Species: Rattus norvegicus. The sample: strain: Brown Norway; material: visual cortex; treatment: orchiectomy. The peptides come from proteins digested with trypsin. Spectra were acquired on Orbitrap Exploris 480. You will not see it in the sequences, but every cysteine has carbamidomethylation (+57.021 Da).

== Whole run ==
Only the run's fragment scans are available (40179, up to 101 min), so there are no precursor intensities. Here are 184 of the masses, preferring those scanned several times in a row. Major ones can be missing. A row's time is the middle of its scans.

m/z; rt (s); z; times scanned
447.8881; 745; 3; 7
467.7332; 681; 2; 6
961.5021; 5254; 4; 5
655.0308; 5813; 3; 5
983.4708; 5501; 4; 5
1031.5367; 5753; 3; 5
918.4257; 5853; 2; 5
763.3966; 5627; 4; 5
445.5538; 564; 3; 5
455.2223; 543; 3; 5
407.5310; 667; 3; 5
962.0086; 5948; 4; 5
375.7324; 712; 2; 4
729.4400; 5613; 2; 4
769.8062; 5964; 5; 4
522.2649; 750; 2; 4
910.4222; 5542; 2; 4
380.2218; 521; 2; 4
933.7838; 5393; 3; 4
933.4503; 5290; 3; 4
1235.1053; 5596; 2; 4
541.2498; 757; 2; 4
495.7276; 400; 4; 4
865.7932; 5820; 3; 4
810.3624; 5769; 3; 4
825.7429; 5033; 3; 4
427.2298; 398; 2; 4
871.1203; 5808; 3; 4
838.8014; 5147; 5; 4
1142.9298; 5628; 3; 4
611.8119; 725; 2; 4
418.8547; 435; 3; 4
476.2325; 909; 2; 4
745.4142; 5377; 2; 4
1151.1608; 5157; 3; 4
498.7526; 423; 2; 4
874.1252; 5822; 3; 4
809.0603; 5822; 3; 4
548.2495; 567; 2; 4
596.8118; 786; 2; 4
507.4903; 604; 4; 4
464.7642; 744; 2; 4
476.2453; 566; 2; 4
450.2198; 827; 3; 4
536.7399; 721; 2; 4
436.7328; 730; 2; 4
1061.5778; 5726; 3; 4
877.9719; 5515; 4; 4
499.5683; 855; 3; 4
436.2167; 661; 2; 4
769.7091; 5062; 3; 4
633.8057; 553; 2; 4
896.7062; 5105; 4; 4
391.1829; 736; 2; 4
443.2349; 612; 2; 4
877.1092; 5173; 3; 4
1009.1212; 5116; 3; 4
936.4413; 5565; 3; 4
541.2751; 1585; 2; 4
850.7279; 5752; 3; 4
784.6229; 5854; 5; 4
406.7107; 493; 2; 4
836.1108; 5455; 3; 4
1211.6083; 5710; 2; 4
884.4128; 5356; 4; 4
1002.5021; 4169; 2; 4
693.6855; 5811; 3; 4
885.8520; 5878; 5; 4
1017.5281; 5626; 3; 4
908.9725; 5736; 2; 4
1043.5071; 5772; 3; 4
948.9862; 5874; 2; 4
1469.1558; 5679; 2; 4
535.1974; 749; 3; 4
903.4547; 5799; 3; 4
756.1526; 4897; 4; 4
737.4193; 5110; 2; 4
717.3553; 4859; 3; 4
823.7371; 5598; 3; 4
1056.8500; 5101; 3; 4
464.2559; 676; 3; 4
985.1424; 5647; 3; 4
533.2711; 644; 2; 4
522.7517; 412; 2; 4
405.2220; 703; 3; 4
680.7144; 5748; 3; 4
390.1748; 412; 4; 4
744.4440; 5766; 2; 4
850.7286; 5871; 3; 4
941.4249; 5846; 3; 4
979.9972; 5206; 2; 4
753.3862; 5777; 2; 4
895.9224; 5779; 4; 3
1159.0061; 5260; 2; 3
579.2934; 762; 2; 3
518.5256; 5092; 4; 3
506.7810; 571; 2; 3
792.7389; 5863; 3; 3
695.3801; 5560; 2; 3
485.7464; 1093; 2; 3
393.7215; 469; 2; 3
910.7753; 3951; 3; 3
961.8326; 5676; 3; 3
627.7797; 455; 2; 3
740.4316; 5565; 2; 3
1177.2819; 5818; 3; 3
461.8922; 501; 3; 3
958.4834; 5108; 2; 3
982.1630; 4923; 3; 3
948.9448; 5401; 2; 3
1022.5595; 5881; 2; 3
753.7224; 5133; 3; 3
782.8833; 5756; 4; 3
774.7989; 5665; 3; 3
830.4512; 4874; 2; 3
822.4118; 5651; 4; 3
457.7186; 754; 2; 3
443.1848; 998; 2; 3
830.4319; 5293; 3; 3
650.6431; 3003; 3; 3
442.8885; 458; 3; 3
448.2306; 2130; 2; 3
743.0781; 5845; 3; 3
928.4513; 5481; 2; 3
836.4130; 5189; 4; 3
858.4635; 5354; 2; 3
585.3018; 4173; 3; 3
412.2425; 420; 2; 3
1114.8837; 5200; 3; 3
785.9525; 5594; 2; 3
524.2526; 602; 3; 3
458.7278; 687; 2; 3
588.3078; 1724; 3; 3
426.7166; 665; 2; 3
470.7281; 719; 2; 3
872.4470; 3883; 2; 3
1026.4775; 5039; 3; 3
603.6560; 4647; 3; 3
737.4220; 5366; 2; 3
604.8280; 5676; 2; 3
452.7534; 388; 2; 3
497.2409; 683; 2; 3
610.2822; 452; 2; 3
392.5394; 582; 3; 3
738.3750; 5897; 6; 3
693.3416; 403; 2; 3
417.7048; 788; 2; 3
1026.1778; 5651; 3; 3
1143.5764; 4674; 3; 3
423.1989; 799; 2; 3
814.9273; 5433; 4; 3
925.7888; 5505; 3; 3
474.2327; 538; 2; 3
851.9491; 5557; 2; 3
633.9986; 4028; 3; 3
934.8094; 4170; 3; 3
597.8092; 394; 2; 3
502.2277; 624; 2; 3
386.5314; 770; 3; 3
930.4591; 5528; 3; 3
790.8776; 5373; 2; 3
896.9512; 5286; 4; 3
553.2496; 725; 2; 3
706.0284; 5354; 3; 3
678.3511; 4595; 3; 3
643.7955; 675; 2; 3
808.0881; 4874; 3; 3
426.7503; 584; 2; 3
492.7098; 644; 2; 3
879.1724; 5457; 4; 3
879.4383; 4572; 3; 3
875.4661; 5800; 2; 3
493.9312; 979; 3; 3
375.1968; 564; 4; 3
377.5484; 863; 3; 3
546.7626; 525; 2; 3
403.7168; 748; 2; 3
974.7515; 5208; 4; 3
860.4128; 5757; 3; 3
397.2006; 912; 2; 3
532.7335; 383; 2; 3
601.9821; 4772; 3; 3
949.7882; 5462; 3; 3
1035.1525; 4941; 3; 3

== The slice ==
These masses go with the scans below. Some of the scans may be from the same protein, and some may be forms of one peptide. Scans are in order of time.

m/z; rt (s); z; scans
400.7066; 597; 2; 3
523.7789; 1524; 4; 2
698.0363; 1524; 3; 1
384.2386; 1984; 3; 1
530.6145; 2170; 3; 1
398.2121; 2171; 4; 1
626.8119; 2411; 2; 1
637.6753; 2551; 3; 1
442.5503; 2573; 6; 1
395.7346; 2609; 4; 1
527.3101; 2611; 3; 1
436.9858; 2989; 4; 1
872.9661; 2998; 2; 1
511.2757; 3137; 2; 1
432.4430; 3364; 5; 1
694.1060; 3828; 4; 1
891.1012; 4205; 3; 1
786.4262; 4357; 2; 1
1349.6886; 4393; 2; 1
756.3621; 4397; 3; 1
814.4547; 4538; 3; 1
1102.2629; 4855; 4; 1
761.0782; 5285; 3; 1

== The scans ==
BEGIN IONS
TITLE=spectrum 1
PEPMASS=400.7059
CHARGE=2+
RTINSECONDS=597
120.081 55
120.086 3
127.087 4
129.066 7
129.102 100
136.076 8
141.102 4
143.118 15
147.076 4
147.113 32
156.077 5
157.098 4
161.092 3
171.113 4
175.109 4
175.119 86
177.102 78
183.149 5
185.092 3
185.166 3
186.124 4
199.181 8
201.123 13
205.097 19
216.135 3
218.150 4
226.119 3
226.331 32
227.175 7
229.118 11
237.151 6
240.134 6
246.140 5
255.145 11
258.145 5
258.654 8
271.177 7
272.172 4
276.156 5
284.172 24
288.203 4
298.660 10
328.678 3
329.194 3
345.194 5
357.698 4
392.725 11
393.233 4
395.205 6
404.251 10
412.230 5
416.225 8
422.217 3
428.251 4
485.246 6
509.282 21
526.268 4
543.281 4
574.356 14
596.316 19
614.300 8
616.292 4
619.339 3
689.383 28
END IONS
Top candidate: GFSPQHK [98%]
From: Protein phosphatase 3 catalytic subunit alpha (Ppp3ca, P63329)
Ions assigned: 120.081 -> imm. F | 129.102 -> y1-H2O | 147.113 -> y1 | 177.102 -> a2 | 205.097 -> b2 | 255.145 -> y4++ | 284.172 -> y2 | 298.660 -> y5++ | 395.205 -> y3-NH3 | 412.230 -> y3 | 509.282 -> y4 | 596.316 -> y5

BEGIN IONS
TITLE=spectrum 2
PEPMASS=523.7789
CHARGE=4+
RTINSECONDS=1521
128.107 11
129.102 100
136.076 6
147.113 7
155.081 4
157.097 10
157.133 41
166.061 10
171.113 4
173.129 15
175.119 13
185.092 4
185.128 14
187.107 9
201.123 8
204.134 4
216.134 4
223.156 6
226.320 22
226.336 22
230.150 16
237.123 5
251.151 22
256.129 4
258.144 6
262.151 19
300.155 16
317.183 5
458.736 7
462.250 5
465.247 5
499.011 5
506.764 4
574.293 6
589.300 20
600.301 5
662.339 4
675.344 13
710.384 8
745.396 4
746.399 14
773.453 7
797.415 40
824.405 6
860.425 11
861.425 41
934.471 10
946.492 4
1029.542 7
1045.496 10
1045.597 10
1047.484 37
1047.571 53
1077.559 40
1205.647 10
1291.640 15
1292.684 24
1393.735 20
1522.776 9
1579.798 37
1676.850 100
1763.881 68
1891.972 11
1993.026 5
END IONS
Top candidate: VTKSPGETSKPRPFAGGGYR [99%]
From: NSFL1 cofactor p47 (Nsfl1c, O35987)
Ions assigned: 136.076 -> imm. Y | 173.129 -> a2 | 175.119 -> y1 | 201.123 -> b2 | 317.183 -> internal TKS | 465.247 -> y13+++ | 499.011 -> y19++++ | 600.301 -> internal PGETSK | 824.405 -> y8 | 946.492 -> y18++ | 1077.559 -> y10 | 1205.647 -> y11 | 1292.684 -> y12 | 1393.735 -> y13 | 1522.776 -> y14 | 1579.798 -> y15 | 1676.850 -> y16 | 1763.881 -> y17 | 1891.972 -> y18 | 1993.026 -> y19

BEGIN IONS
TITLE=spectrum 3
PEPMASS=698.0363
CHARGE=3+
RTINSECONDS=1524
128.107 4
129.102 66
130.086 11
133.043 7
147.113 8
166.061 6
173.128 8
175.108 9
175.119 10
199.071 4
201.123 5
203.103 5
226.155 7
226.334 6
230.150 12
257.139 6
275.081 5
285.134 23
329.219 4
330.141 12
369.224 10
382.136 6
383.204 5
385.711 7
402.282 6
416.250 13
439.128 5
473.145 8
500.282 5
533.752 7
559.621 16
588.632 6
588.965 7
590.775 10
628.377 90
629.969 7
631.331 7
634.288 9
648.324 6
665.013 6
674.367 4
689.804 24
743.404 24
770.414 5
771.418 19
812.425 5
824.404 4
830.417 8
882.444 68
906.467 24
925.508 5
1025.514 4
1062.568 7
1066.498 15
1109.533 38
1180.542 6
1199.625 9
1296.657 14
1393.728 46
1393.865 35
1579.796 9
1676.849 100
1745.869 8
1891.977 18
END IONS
Same neutral mass as scan 2, at another charge and at about the same time. The peaks in common include scan 2's b2, y1, y8, y13, y15, y16 and y18.
Top candidate: VTKSPGETSKPRPFAGGGYR [90%]
From: NSFL1 cofactor p47 (Nsfl1c, O35987)
Ions assigned: 173.128 -> a2 | 175.119 -> y1 | 201.123 -> b2 | 329.219 -> b3 | 416.250 -> b4 | 588.632 -> y17+++ | 588.965 -> y17+++ 13C | 631.331 -> y18+++ | 665.013 -> y19+++ | 674.367 -> b13-H2O++ | 812.425 -> b16-NH3++ | 824.404 -> y8 | 830.417 -> y16-NH3++ | 882.444 -> y17++ | 1393.728 -> y13 | 1579.796 -> y15 | 1676.849 -> y16 | 1745.869 -> y17-H2O | 1891.977 -> y18
Probable second peptide in the scan: ESNCYDPERVK (2+, m/z 698.81): 147.113 -> y1 | 402.282 -> y3 | 628.377 -> y5 | 743.404 -> y6 | 906.467 -> y7 | 1066.498 -> y8 | 1180.542 -> y9

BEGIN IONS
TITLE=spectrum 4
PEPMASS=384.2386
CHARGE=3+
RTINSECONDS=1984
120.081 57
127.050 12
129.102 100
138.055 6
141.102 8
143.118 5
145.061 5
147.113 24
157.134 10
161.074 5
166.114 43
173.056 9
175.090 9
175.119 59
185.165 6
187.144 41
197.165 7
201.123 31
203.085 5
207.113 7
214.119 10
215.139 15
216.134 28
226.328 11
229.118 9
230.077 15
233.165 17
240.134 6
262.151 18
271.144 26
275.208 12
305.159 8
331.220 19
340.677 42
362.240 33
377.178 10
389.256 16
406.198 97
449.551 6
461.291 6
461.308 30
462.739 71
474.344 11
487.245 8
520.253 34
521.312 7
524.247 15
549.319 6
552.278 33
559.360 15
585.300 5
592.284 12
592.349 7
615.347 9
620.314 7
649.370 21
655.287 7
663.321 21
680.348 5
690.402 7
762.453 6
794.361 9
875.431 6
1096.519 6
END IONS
Top candidate: KLFIGMVSKK [99%]
From: CUGBP Elav-like family member 2 (Celf2, Q792H5)
Ions assigned: 120.081 -> imm. F | 129.102 -> y1-H2O | 147.113 -> y1 | 275.208 -> y2 | 362.240 -> y3 | 389.256 -> b3 | 461.308 -> y4 | 559.360 -> b5 | 592.349 -> y5 | 649.370 -> y6 | 690.402 -> b6 | 762.453 -> y7

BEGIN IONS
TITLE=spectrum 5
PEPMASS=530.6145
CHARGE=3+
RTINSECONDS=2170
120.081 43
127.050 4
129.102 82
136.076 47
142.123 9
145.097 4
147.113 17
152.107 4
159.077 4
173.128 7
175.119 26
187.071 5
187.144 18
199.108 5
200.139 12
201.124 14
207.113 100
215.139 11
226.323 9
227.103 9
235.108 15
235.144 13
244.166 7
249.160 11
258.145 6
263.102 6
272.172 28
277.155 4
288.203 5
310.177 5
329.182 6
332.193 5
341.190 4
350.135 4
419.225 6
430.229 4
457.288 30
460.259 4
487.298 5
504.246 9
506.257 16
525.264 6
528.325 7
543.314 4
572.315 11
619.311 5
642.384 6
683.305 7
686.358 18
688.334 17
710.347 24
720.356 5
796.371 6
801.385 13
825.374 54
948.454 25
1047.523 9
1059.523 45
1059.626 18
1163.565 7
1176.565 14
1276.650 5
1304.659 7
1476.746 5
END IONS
Top candidate: LTAKEVFDNDGKPR [99%]
From: Protein phosphatase 3 catalytic subunit alpha (Ppp3ca, P63329)
Ions assigned: 120.081 -> imm. F | 175.119 -> y1 | 187.144 -> a2 | 215.139 -> b2 | 272.172 -> y2 | 329.182 -> internal AKE | 430.229 -> internal TAKE | 457.288 -> y4 | 543.314 -> b5 | 572.315 -> y5 | 642.384 -> b6 | 686.358 -> y6 | 801.385 -> y7 | 948.454 -> y8 | 1047.523 -> y9 | 1176.565 -> y10 | 1304.659 -> y11 | 1476.746 -> y13
Probable second peptide in the scan: SFDGFSSGQK (2+, m/z 530.24): 147.113 -> y1 | 235.108 -> b2 | 332.193 -> y3 | 350.135 -> b3 | 419.225 -> y4 | 506.257 -> y5 | 710.347 -> y7 | 825.374 -> y8

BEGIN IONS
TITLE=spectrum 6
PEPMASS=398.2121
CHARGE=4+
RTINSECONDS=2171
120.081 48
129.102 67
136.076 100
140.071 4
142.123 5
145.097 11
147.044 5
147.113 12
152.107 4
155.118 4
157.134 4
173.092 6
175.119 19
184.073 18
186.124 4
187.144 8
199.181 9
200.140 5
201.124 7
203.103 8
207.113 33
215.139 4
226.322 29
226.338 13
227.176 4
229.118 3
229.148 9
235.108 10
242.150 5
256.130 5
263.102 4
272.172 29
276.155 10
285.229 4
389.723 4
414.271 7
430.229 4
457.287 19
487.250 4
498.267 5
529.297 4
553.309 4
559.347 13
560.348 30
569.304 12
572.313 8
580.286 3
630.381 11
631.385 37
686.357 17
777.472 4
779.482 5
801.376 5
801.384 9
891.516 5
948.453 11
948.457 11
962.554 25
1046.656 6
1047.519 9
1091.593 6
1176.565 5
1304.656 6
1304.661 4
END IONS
The same neutral mass as scan 5, in a different charge state and at about the same time. Recurring here: that scan's y4, y5, y6, y7, y8, y9, y10 and y11.
Top candidate: LTAKEVFDNDGKPR [99%]
From: Protein phosphatase 3 catalytic subunit alpha (Ppp3ca, P63329)
Ions assigned: 120.081 -> imm. F | 175.119 -> y1 | 187.144 -> a2 | 215.139 -> b2 | 229.148 -> y4++ | 272.172 -> y2 | 414.271 -> b4 | 430.229 -> internal TAKE | 457.287 -> y4 | 572.313 -> y5 | 686.357 -> y6 | 801.384 -> y7 | 948.453 -> y8 | 1047.519 -> y9 | 1176.565 -> y10 | 1304.661 -> y11

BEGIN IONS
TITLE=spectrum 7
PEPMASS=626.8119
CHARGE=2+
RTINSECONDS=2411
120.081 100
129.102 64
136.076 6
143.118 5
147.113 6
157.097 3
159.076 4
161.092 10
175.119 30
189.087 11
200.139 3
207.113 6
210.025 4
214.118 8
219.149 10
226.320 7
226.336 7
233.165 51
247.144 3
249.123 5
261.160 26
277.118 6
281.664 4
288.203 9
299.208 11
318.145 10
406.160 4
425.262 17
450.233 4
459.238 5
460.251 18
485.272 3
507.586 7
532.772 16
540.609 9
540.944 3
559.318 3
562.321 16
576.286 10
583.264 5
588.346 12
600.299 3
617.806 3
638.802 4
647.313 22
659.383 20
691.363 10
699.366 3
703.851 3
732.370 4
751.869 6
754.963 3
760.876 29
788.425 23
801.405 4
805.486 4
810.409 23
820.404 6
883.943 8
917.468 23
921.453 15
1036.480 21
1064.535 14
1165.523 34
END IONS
Top candidate: TSFEEAKGLDR [99%]
From: Protein phosphatase 3 catalytic subunit alpha (Ppp3ca, P63329)
Ions assigned: 120.081 -> imm. F | 161.092 -> a2 | 175.119 -> y1 | 189.087 -> b2 | 299.208 -> internal KGL | 318.145 -> b3-H2O | 406.160 -> internal FEE | 450.233 -> y8-H2O++ | 459.238 -> y8++ | 460.251 -> y4 | 532.772 -> y9++ | 576.286 -> y10++ | 588.346 -> y5 | 617.806 -> precursor-H2O++ | 659.383 -> y6 | 788.425 -> y7 | 917.468 -> y8 | 1064.535 -> y9

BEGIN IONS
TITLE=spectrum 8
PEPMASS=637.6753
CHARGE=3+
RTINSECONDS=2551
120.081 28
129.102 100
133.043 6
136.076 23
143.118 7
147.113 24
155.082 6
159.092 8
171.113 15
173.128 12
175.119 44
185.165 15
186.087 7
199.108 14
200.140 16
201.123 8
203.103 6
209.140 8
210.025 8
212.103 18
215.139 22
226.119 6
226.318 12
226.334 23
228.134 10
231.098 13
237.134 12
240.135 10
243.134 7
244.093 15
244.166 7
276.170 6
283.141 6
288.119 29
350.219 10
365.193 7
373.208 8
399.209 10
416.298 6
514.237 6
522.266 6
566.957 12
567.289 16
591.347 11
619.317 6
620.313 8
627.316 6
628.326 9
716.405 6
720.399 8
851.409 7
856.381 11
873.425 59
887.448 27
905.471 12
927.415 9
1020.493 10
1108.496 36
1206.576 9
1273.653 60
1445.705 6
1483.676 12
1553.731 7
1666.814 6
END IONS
Top candidate: LVHVQKWDGQETTLTR [99%]
From: Fatty acid-binding protein, heart (Fabp3, P07483)
Ions assigned: 159.092 -> imm. W | 175.119 -> y1 | 185.165 -> a2 | 276.170 -> y2 | 350.219 -> b3 | 566.957 -> y14+++ | 567.289 -> y14+++ 13C | 591.347 -> y5 | 905.471 -> y8 | 1020.493 -> y9 | 1206.576 -> y10 | 1445.705 -> y12-NH3

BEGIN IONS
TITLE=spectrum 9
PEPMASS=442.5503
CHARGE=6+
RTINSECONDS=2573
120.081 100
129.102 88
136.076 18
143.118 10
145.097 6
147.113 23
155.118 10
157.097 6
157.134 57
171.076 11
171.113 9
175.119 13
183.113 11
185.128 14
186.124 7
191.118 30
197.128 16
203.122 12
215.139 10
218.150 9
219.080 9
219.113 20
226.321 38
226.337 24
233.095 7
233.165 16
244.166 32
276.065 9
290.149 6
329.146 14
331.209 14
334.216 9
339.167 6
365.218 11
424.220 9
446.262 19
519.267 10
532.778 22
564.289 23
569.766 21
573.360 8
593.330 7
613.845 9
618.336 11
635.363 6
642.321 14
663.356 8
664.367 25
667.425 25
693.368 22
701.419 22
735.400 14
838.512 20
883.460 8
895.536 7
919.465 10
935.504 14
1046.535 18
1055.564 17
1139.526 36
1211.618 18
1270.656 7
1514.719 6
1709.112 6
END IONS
Top candidate: LAHGGQVNLDMEDHRDEDFVKPK [90%]
From: NSFL1 cofactor p47 (Nsfl1c, O35987)
Ions assigned: 120.081 -> imm. F | 129.102 -> y1-H2O | 147.113 -> y1 | 157.134 -> a2 | 185.128 -> b2 | 244.166 -> y2 | 424.220 -> y10+++ | 564.289 -> b6 | 635.363 -> a7 | 663.356 -> b7 | 1270.656 -> y10 | 1514.719 -> y12

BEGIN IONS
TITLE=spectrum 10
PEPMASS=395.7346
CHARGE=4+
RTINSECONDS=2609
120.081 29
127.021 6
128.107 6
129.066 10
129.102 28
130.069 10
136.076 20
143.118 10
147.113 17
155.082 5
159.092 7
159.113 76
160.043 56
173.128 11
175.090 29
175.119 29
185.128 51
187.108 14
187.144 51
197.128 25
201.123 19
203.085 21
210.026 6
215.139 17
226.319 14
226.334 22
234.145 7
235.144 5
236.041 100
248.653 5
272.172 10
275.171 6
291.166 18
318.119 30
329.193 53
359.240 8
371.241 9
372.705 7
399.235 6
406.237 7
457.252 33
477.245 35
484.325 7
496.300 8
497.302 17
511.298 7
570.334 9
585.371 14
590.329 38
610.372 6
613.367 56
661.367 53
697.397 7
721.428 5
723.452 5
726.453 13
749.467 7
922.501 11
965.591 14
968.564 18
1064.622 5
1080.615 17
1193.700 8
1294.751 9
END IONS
Top candidate: SVVTLDGGKLVHVQK [90%]
From: Fatty acid-binding protein, heart (Fabp3, P07483)
Ions assigned: 129.102 -> y1-H2O | 147.113 -> y1 | 159.113 -> a2 | 187.108 -> b2 | 275.171 -> y2 | 511.298 -> y4 | 610.372 -> y5 | 723.452 -> y6 | 965.591 -> y9 | 1080.615 -> y10 | 1193.700 -> y11 | 1294.751 -> y12
Probable second peptide in the scan: TIRLELQGPR (3+, m/z 394.90): 175.119 -> y1 | 215.139 -> b2 | 272.172 -> y2 | 329.193 -> y3 | 371.241 -> b3 | 457.252 -> y4 | 484.325 -> b4 | 570.334 -> y5 | 613.367 -> b5 | 726.453 -> b6 | 968.564 -> y8

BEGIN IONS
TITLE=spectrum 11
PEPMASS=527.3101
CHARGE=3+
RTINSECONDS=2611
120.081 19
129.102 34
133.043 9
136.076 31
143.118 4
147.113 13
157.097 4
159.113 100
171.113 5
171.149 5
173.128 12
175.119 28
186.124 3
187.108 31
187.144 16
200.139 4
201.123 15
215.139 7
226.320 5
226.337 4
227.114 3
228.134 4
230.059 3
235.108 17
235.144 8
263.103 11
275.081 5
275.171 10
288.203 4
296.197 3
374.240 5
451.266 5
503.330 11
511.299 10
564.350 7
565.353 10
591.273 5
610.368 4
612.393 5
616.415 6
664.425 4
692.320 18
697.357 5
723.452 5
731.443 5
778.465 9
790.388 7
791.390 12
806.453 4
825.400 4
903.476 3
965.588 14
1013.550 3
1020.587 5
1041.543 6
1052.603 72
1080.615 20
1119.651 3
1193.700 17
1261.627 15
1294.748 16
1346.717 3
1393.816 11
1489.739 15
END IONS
Same neutral mass as scan 10, at another charge and at about the same time. The peaks in common include that scan's y2, y4, y5, y6, y9, y10, y11 and y12.
Top candidate: SVVTLDGGKLVHVQK [99%]
From: Fatty acid-binding protein, heart (Fabp3, P07483)
Ions assigned: 129.102 -> y1-H2O | 147.113 -> y1 | 159.113 -> a2 | 173.128 -> internal VT-CO | 186.124 -> internal GK | 187.108 -> b2 | 187.144 -> internal TL-CO | 200.139 -> internal VQ-CO | 201.123 -> internal VT | 215.139 -> internal TL | 228.134 -> internal VQ | 275.171 -> y2 | 374.240 -> y3 | 511.299 -> y4 | 610.368 -> y5 | 723.452 -> y6 | 965.588 -> y9 | 1052.603 -> b11-NH3 | 1080.615 -> y10 | 1193.700 -> y11 | 1294.748 -> y12 | 1393.816 -> y13
Probable second peptide in the scan: SRPSSRPSSVYGLDLSIKR (4+, m/z 527.04): 175.119 -> y1 | 503.330 -> y4 | 616.415 -> y5 | 731.443 -> y6 | 1041.543 -> b10 | 1261.627 -> b12 | 1489.739 -> b14

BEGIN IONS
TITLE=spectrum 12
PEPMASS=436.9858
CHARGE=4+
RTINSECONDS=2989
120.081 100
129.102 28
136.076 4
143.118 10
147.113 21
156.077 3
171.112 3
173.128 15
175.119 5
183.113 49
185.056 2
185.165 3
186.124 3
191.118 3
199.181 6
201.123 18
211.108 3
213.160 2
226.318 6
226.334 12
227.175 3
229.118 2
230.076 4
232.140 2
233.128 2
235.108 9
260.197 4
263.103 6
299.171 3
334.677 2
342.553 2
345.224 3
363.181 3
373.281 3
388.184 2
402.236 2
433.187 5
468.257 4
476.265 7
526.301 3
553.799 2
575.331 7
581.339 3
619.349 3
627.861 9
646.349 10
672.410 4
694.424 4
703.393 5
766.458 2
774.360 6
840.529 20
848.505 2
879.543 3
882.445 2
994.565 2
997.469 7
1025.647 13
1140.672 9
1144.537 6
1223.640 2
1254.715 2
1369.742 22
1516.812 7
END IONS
Top candidate: EVFDNDGKPRVDILK [99%]
From: Protein phosphatase 3 catalytic subunit alpha (Ppp3ca, P63329)
Ions assigned: 120.081 -> imm. F | 129.102 -> y1-H2O | 147.113 -> y1 | 186.124 -> internal GK | 199.181 -> internal IL-CO | 201.123 -> a2 | 211.108 -> b2-H2O | 227.175 -> internal IL | 229.118 -> b2 | 230.076 -> internal DN | 235.108 -> internal FD-CO | 260.197 -> y2 | 263.103 -> internal FD | 342.553 -> y9+++ | 373.281 -> y3 | 468.257 -> internal PRVD | 581.339 -> internal PRVDI | 619.349 -> y11-NH3++ | 627.861 -> y11++ | 694.424 -> internal PRVDIL | 840.529 -> y7 | 1025.647 -> y9 | 1140.672 -> y10 | 1254.715 -> y11 | 1369.742 -> y12 | 1516.812 -> y13

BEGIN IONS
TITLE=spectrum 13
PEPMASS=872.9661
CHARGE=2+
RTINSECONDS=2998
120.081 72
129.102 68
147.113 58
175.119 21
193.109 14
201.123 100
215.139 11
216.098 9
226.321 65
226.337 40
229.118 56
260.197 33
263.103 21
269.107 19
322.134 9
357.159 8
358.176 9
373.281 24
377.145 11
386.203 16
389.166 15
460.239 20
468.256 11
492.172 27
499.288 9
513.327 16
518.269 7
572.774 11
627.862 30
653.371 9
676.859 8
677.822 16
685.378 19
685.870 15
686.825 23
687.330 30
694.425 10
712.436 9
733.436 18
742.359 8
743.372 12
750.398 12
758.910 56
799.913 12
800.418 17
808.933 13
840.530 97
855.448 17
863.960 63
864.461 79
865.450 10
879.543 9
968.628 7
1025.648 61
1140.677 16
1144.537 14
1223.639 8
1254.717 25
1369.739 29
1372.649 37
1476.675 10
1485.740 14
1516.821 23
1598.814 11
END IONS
Same neutral mass as scan 12, in a different charge state and at about the same time. The peaks in common include that scan's y3, y7, y9, y10, y11, y11++, y12 and y13.
Top candidate: EVFDNDGKPRVDILK [99%]
From: Protein phosphatase 3 catalytic subunit alpha (Ppp3ca, P63329)
Ions assigned: 120.081 -> imm. F | 129.102 -> y1-H2O | 147.113 -> y1 | 201.123 -> a2 | 229.118 -> b2 | 260.197 -> y2 | 263.103 -> internal FD | 358.176 -> b3-H2O | 373.281 -> y3 | 377.145 -> internal FDN | 468.256 -> internal PRVD | 492.172 -> internal FDND | 513.327 -> y9++ | 627.862 -> y11++ | 676.859 -> y12-NH3++ | 677.822 -> b12-H2O++ | 685.378 -> y12++ | 686.825 -> b12++ | 687.330 -> b12++ 13C | 694.425 -> internal PRVDIL | 743.372 -> b13++ | 750.398 -> y13-NH3++ | 758.910 -> y13++ | 799.913 -> b14++ | 800.418 -> b14++ 13C | 840.530 -> y7 | 863.960 -> precursor-H2O++ | 864.461 -> precursor-NH3++ | 968.628 -> y8 | 1025.648 -> y9 | 1140.677 -> y10 | 1254.717 -> y11 | 1369.739 -> y12 | 1372.649 -> b12 | 1485.740 -> b13 | 1516.821 -> y13 | 1598.814 -> b14

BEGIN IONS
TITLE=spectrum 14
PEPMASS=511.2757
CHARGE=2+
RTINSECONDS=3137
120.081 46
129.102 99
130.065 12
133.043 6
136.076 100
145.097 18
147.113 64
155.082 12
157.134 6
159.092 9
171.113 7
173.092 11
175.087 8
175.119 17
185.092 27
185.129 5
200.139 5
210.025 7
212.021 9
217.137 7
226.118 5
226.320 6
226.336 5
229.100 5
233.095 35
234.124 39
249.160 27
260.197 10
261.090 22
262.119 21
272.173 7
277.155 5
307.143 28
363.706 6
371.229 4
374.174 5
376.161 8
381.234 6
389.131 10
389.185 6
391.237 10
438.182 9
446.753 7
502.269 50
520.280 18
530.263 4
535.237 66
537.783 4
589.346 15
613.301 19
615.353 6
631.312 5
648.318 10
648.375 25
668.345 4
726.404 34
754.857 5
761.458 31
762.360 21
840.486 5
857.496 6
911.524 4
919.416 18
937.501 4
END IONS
Top candidate: EKLMEMLK [99%]
From: Metal transporter CNNM4 (Cnnm4, P0C588)
Ions assigned: 129.102 -> y1-H2O | 147.113 -> y1 | 260.197 -> y2 | 371.229 -> b3 | 391.237 -> y3 | 446.753 -> y7++ | 502.269 -> b4 | 520.280 -> y4 | 613.301 -> b5-H2O | 631.312 -> b5
Probable second peptide in the scan: NFNLPMCK (2+, m/z 512.24): 262.119 -> b2 | 307.143 -> y2 | 376.161 -> b3 | 438.182 -> y3 | 535.237 -> y4 | 648.318 -> y5 | 762.360 -> y6

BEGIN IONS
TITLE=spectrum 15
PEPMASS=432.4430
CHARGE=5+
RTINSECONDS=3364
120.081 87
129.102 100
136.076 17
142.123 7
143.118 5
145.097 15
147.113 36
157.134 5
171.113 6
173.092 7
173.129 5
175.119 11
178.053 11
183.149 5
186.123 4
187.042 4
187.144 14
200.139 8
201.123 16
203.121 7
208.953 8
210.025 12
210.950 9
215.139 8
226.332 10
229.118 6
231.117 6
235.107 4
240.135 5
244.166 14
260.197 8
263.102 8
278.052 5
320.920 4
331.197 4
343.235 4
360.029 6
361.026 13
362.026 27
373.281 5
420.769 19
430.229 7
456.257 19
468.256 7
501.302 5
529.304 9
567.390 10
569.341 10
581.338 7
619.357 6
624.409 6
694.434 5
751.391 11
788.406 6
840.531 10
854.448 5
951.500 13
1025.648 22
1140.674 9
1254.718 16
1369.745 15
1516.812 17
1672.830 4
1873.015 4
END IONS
Compared with scan 13, the neutral mass is about 413.26 Da heavier. Recurring here: that scan's y2, y3, y7, y9, y10, y11, y12 and y13.
Top candidate: LTAKEVFDNDGKPRVDILK [99%]
From: Protein phosphatase 3 catalytic subunit alpha (Ppp3ca, P63329)
Ions assigned: 120.081 -> imm. F | 129.102 -> y1-H2O | 147.113 -> y1 | 187.144 -> y3++ | 215.139 -> b2 | 260.197 -> y2 | 373.281 -> y3 | 420.769 -> y7++ | 430.229 -> internal TAKE | 468.256 -> internal PRVD | 581.338 -> internal PRVDI | 840.531 -> y7 | 1025.648 -> y9 | 1140.674 -> y10 | 1254.718 -> y11 | 1369.745 -> y12 | 1516.812 -> y13 | 1873.015 -> y16

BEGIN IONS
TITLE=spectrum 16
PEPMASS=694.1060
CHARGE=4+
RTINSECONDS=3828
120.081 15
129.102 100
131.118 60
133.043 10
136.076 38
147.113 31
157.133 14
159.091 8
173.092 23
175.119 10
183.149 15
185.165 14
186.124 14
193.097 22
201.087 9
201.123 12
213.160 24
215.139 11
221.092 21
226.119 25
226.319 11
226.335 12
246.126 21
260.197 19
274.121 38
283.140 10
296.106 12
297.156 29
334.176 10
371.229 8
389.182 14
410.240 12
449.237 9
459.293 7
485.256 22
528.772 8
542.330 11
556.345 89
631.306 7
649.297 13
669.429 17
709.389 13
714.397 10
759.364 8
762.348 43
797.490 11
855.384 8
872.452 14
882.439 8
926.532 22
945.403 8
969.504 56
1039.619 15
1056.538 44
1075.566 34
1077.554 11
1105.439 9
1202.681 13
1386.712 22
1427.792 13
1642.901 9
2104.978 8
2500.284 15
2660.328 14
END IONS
Top candidate: LCYNSNHESLKPQYLEQLPAQLK [99%]
From: Glutathione S-transferase Mu 5 (Gstm5, Q9Z1B2)
Ions assigned: 129.102 -> y1-H2O | 133.043 -> imm. C(cam) | 136.076 -> imm. Y | 147.113 -> y1 | 246.126 -> a2 | 260.197 -> y2 | 274.121 -> b2 | 297.156 -> internal PAQ | 371.229 -> y3-NH3 | 389.182 -> internal PQY | 410.240 -> internal QLPA | 459.293 -> y4 | 556.345 -> y5 | 631.306 -> internal PQYLE | 669.429 -> y6 | 714.397 -> y12++ | 759.364 -> internal PQYLEQ | 797.490 -> y7 | 926.532 -> y8 | 1039.619 -> y9 | 1105.439 -> b9 | 1202.681 -> y10 | 1427.792 -> y12 | 2104.978 -> b17 | 2500.284 -> y21 | 2660.328 -> y22

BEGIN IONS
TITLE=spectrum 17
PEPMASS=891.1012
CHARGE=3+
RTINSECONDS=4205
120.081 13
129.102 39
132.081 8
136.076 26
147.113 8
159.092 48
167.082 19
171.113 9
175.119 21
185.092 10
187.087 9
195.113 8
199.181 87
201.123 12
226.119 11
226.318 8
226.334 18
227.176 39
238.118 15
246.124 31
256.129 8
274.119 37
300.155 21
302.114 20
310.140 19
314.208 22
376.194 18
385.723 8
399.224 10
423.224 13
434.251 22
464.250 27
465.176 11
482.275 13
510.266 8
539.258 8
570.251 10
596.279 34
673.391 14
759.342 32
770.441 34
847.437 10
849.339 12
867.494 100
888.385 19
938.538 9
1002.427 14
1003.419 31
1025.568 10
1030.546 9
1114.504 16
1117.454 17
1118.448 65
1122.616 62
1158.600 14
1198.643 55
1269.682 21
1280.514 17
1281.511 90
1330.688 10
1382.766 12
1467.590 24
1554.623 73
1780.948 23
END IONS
Top candidate: WDYPEGTPSGGSTTLPSAPPPASTGLK [90%]
From: RCG38952, isoform CRA_a (Nbdy, A6KL49)
Ions assigned: 129.102 -> y1-H2O | 136.076 -> imm. Y | 147.113 -> y1 | 159.092 -> imm. W | 201.123 -> y4-NH3++ | 238.118 -> internal GTP-H2O | 256.129 -> internal GTP | 274.119 -> a2 | 302.114 -> b2 | 385.723 -> y8++ | 399.224 -> internal TLPS | 434.251 -> y9++ | 465.176 -> b3 | 673.391 -> y7 | 770.441 -> y8 | 849.339 -> b7 | 867.494 -> y9 | 938.538 -> y10 | 1025.568 -> y11 | 1122.616 -> y12
Probable second peptide in the scan: LISWYDNEYGYSNR (2+, m/z 890.40): 175.119 -> y1 | 227.176 -> b2 | 314.208 -> b3 | 376.194 -> y3 | 539.258 -> y4 | 596.279 -> y5 | 759.342 -> y6 | 888.385 -> y7 | 1002.427 -> y8 | 1117.454 -> y9 | 1280.514 -> y10

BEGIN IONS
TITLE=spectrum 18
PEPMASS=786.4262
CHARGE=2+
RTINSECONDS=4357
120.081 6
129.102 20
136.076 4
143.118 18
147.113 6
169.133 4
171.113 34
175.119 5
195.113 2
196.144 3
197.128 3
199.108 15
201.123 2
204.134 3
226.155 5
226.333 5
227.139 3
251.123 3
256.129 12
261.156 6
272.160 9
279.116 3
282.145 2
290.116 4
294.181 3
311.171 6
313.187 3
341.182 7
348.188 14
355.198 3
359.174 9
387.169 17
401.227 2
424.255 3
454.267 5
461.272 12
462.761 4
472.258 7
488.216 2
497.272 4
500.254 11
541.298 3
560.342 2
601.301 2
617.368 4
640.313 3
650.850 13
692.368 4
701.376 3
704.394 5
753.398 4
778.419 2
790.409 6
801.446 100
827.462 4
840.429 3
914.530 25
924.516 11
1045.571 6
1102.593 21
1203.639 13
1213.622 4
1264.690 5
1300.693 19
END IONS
Top candidate: GLTPTGMLPSGVLSGGK [99%]
From: Protein phosphatase 3 catalytic subunit alpha (Ppp3ca, P63329)
Ions assigned: 129.102 -> y1-H2O | 143.118 -> a2 | 147.113 -> y1 | 171.113 -> b2 | 199.108 -> internal TP | 201.123 -> internal LS | 204.134 -> y2 | 256.129 -> internal PTG | 261.156 -> y3 | 272.160 -> b3 | 290.116 -> internal TGM | 341.182 -> internal PSGV | 348.188 -> y4 | 355.198 -> internal LPSG | 387.169 -> internal PTGM | 401.227 -> y9++ | 454.267 -> internal PSGVL | 461.272 -> y5 | 500.254 -> internal PTGML | 541.298 -> internal PSGVLS | 560.342 -> y6 | 640.313 -> b7-H2O | 650.850 -> y14++ | 692.368 -> y15-H2O++ | 701.376 -> y15++ | 704.394 -> y8 | 753.398 -> b8-H2O | 801.446 -> y9 | 914.530 -> y10 | 1045.571 -> y11 | 1102.593 -> y12 | 1203.639 -> y13 | 1300.693 -> y14

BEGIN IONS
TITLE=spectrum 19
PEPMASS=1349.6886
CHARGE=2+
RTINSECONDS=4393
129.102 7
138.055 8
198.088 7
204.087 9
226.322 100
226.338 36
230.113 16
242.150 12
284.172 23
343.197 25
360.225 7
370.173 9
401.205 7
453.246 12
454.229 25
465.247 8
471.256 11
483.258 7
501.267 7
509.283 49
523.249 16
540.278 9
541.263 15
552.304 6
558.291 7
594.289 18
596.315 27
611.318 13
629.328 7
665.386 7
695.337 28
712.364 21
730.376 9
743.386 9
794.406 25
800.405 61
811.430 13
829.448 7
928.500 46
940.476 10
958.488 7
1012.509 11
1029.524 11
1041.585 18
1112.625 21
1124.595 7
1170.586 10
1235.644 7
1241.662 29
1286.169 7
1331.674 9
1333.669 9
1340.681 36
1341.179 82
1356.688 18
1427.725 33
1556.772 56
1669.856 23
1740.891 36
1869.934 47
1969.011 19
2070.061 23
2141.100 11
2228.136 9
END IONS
Compared with scan 1, the neutral mass is about 1897.97 Da heavier. Recurring here: that scan's y2, y4 and y5.
Top candidate: QTLQSATVEAIEADEAIKGFSPQHK [99%]
From: Protein phosphatase 3 catalytic subunit alpha (Ppp3ca, P63329)
Ions assigned: 129.102 -> y1-H2O | 230.113 -> b2 | 242.150 -> internal LQ | 284.172 -> y2 | 343.197 -> b3 | 401.205 -> internal ATVE | 453.246 -> b4-H2O | 454.229 -> b4-NH3 | 471.256 -> b4 | 509.283 -> y4 | 540.278 -> b5-H2O | 541.263 -> b5-NH3 | 558.291 -> b5 | 596.315 -> y5 | 611.318 -> b6-H2O | 629.328 -> b6 | 712.364 -> b7-H2O | 730.376 -> b7 | 743.386 -> y6 | 800.405 -> y7 | 811.430 -> b8-H2O | 829.448 -> b8 | 928.500 -> y8 | 940.476 -> b9-H2O | 958.488 -> b9 | 1012.509 -> b10-NH3 | 1029.524 -> b10 | 1041.585 -> y9 | 1112.625 -> y10 | 1124.595 -> b11-H2O | 1241.662 -> y11 | 1340.681 -> precursor-H2O++ | 1341.179 -> precursor-NH3++ | 1356.688 -> y12 | 1427.725 -> y13 | 1556.772 -> y14 | 1669.856 -> y15 | 1740.891 -> y16 | 1869.934 -> y17 | 1969.011 -> y18 | 2070.061 -> y19 | 2141.100 -> y20 | 2228.136 -> y21

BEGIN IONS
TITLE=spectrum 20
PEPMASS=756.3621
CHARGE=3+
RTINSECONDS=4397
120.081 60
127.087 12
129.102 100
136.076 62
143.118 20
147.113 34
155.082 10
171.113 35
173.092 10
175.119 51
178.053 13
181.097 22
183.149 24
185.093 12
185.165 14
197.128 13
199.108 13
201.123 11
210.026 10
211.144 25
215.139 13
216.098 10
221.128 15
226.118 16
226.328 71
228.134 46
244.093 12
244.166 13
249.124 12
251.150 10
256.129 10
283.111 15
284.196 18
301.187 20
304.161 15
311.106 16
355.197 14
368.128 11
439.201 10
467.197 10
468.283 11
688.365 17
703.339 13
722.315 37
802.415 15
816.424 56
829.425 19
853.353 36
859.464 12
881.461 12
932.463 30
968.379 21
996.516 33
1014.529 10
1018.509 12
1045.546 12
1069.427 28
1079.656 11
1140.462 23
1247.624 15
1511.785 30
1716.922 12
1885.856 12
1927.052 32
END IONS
Top candidate: not identified

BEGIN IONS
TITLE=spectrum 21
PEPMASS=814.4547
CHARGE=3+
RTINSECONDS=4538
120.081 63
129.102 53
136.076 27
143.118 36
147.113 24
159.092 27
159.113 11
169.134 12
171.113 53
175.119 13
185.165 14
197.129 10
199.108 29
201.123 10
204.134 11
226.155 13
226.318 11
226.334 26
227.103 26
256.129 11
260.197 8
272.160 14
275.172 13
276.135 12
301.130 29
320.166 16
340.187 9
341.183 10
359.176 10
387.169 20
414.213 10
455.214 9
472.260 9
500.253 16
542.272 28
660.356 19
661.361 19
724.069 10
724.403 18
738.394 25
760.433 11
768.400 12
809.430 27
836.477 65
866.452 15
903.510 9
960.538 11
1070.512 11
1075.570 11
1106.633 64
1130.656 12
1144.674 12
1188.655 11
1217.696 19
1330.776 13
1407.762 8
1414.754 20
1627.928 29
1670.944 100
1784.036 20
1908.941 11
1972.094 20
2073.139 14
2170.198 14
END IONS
Relative to scan 18, the neutral mass is about 869.50 Da heavier. Recurring here: scan 18's b2, b3 and y1. Shifted by that mass: that scan's y3 to 1130.656 (y11 here), y4 to 1217.696 (y12 here), y5 to 1330.776 (y13 here), y9 to 1670.944 (y17 here), y10 to 1784.036 (y18 here).
Top candidate: GLTPTGMLPSGVLSGGKQTLQSAIK [90%]
From: a variant or close relative of Protein phosphatase 3 catalytic subunit alpha (Ppp3ca, P63329)
Ions assigned: 129.102 -> y1-H2O | 143.118 -> a2 | 147.113 -> y1 | 171.113 -> b2 | 201.123 -> y4-NH3++ | 256.129 -> internal PTG | 260.197 -> y2 | 272.160 -> b3 | 341.183 -> internal PSGV | 387.169 -> internal PTGM | 500.253 -> internal PTGML | 724.069 -> y22+++ | 724.403 -> y22+++ 13C | 1130.656 -> y11 | 1217.696 -> y12 | 1330.776 -> y13 | 1670.944 -> y17 | 1784.036 -> y18 | 1972.094 -> y20 | 2073.139 -> y21 | 2170.198 -> y22

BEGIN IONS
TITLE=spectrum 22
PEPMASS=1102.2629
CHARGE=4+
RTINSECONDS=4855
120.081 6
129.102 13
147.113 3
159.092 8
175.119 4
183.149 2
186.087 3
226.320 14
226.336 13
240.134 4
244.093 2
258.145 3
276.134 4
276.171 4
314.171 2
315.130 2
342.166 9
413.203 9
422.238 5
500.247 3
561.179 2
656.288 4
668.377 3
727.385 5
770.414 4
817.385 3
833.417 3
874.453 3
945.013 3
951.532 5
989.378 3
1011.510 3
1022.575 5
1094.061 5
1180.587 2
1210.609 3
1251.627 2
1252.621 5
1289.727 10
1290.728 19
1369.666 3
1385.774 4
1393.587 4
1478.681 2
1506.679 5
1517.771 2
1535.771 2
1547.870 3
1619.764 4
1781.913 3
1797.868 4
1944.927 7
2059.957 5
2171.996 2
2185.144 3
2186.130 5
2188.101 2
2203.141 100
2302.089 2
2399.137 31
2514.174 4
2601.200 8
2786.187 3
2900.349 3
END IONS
Top candidate: FKEPPAYGPMCDILWSDPLEDFGNEKTQEHFTHNTVR [90%]
From: Protein phosphatase 3 catalytic subunit alpha (Ppp3ca, P63329)
Ions assigned: 120.081 -> imm. F | 159.092 -> imm. W | 175.119 -> y1 | 276.171 -> b2 | 413.203 -> internal SDPL | 727.385 -> y6 | 833.417 -> b7 | 874.453 -> y7 | 1011.510 -> y8 | 1369.666 -> y11 | 1393.587 -> b12 | 1478.681 -> a13 | 1506.679 -> b13 | 1619.764 -> b14 | 1797.868 -> y15 | 1944.927 -> y16 | 2059.957 -> y17 | 2171.996 -> y18-NH3 | 2302.089 -> y19 | 2399.137 -> y20 | 2514.174 -> y21 | 2601.200 -> y22 | 2900.349 -> y24

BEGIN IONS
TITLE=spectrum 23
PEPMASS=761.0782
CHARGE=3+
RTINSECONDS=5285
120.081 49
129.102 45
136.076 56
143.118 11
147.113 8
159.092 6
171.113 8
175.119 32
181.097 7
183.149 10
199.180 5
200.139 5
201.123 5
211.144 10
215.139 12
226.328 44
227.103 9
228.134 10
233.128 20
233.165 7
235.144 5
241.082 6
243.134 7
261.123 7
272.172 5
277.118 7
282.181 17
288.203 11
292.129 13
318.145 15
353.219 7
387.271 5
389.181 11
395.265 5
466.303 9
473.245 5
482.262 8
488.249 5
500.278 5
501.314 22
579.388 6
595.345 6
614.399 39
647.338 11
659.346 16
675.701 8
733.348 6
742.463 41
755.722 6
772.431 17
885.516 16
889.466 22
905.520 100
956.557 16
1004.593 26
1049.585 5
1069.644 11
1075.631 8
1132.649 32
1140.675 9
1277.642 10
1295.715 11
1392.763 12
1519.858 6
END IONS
Top candidate: ELKELFEPYGAVYQINVLR [99%]
From: CUGBP Elav-like family member 2 (Celf2, Q792H5)
Ions assigned: 120.081 -> imm. F | 136.076 -> imm. Y | 143.118 -> internal AV-CO | 171.113 -> internal AV | 175.119 -> y1 | 200.139 -> internal IN-CO | 215.139 -> a2 | 227.103 -> internal EP | 228.134 -> internal IN | 233.128 -> internal PY-CO | 243.134 -> b2 | 261.123 -> internal PY | 277.118 -> internal FE | 288.203 -> y2 | 292.129 -> internal YQ | 318.145 -> internal PYG | 353.219 -> b3-H2O | 387.271 -> y3 | 389.181 -> internal PYGA | 482.262 -> b4-H2O | 488.249 -> internal PYGAV | 501.314 -> y4 | 595.345 -> b5-H2O | 614.399 -> y5 | 742.463 -> y6 | 889.466 -> b7 | 905.520 -> y7 | 1004.593 -> y8 | 1075.631 -> y9 | 1132.649 -> y10 | 1277.642 -> b11 | 1295.715 -> y11 | 1392.763 -> y12

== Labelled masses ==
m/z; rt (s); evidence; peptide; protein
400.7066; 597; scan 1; GFSPQHK; Ppp3ca
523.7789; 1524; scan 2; VTKSPGETSKPRPFAGGGYR; Nsfl1c
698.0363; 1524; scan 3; VTKSPGETSKPRPFAGGGYR; Nsfl1c
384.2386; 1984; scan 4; KLFIGMVSKK; Celf2
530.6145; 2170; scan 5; LTAKEVFDNDGKPR; Ppp3ca
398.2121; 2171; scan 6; LTAKEVFDNDGKPR; Ppp3ca
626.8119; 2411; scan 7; TSFEEAKGLDR; Ppp3ca
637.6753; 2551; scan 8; LVHVQKWDGQETTLTR; Fabp3
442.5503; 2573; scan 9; LAHGGQVNLDMEDHRDEDFVKPK; Nsfl1c
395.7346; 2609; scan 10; SVVTLDGGKLVHVQK; Fabp3
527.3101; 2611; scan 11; SVVTLDGGKLVHVQK; Fabp3
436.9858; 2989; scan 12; EVFDNDGKPRVDILK; Ppp3ca
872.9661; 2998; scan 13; EVFDNDGKPRVDILK; Ppp3ca
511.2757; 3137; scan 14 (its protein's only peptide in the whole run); EKLMEMLK; Cnnm4 (rests on one peptide)
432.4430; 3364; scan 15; LTAKEVFDNDGKPRVDILK; Ppp3ca
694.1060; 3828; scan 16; LCYNSNHESLKPQYLEQLPAQLK; Gstm5
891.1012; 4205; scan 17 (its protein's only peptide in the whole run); WDYPEGTPSGGSTTLPSAPPPASTGLK; Nbdy (rests on one peptide)
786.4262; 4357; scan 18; GLTPTGMLPSGVLSGGK; Ppp3ca
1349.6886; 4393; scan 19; QTLQSATVEAIEADEAIKGFSPQHK; Ppp3ca
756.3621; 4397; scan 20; unknown; -
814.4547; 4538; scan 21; GLTPTGMLPSGVLSGGKQTLQSAIK; a variant or close relative of Ppp3ca
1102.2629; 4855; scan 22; FKEPPAYGPMCDILWSDPLEDFGNEKTQEHFTHNTVR; Ppp3ca
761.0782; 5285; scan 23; ELKELFEPYGAVYQINVLR; Celf2

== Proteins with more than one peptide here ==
- Scans 1, 5, 6, 7, 12, 13, 15, 18, 19, 21 and 22: 9 peptides of Protein phosphatase 3 catalytic subunit alpha (Ppp3ca, P63329) or of its close relatives.
- Scans 2, 3 and 9: 2 peptides of NSFL1 cofactor p47 (Nsfl1c, O35987). These scans cover residues 137-156 and 225-247 of its 370 residues.
- Scans 4 and 23: 2 peptides of CUGBP Elav-like family member 2 (Celf2, Q792H5). These scans cover residues 55-73 and 133-142 of its 508 residues.
- Scans 8, 10 and 11: 2 peptides of Fatty acid-binding protein, heart (Fabp3, P07483). These scans cover residues 83-107 of its 133 residues.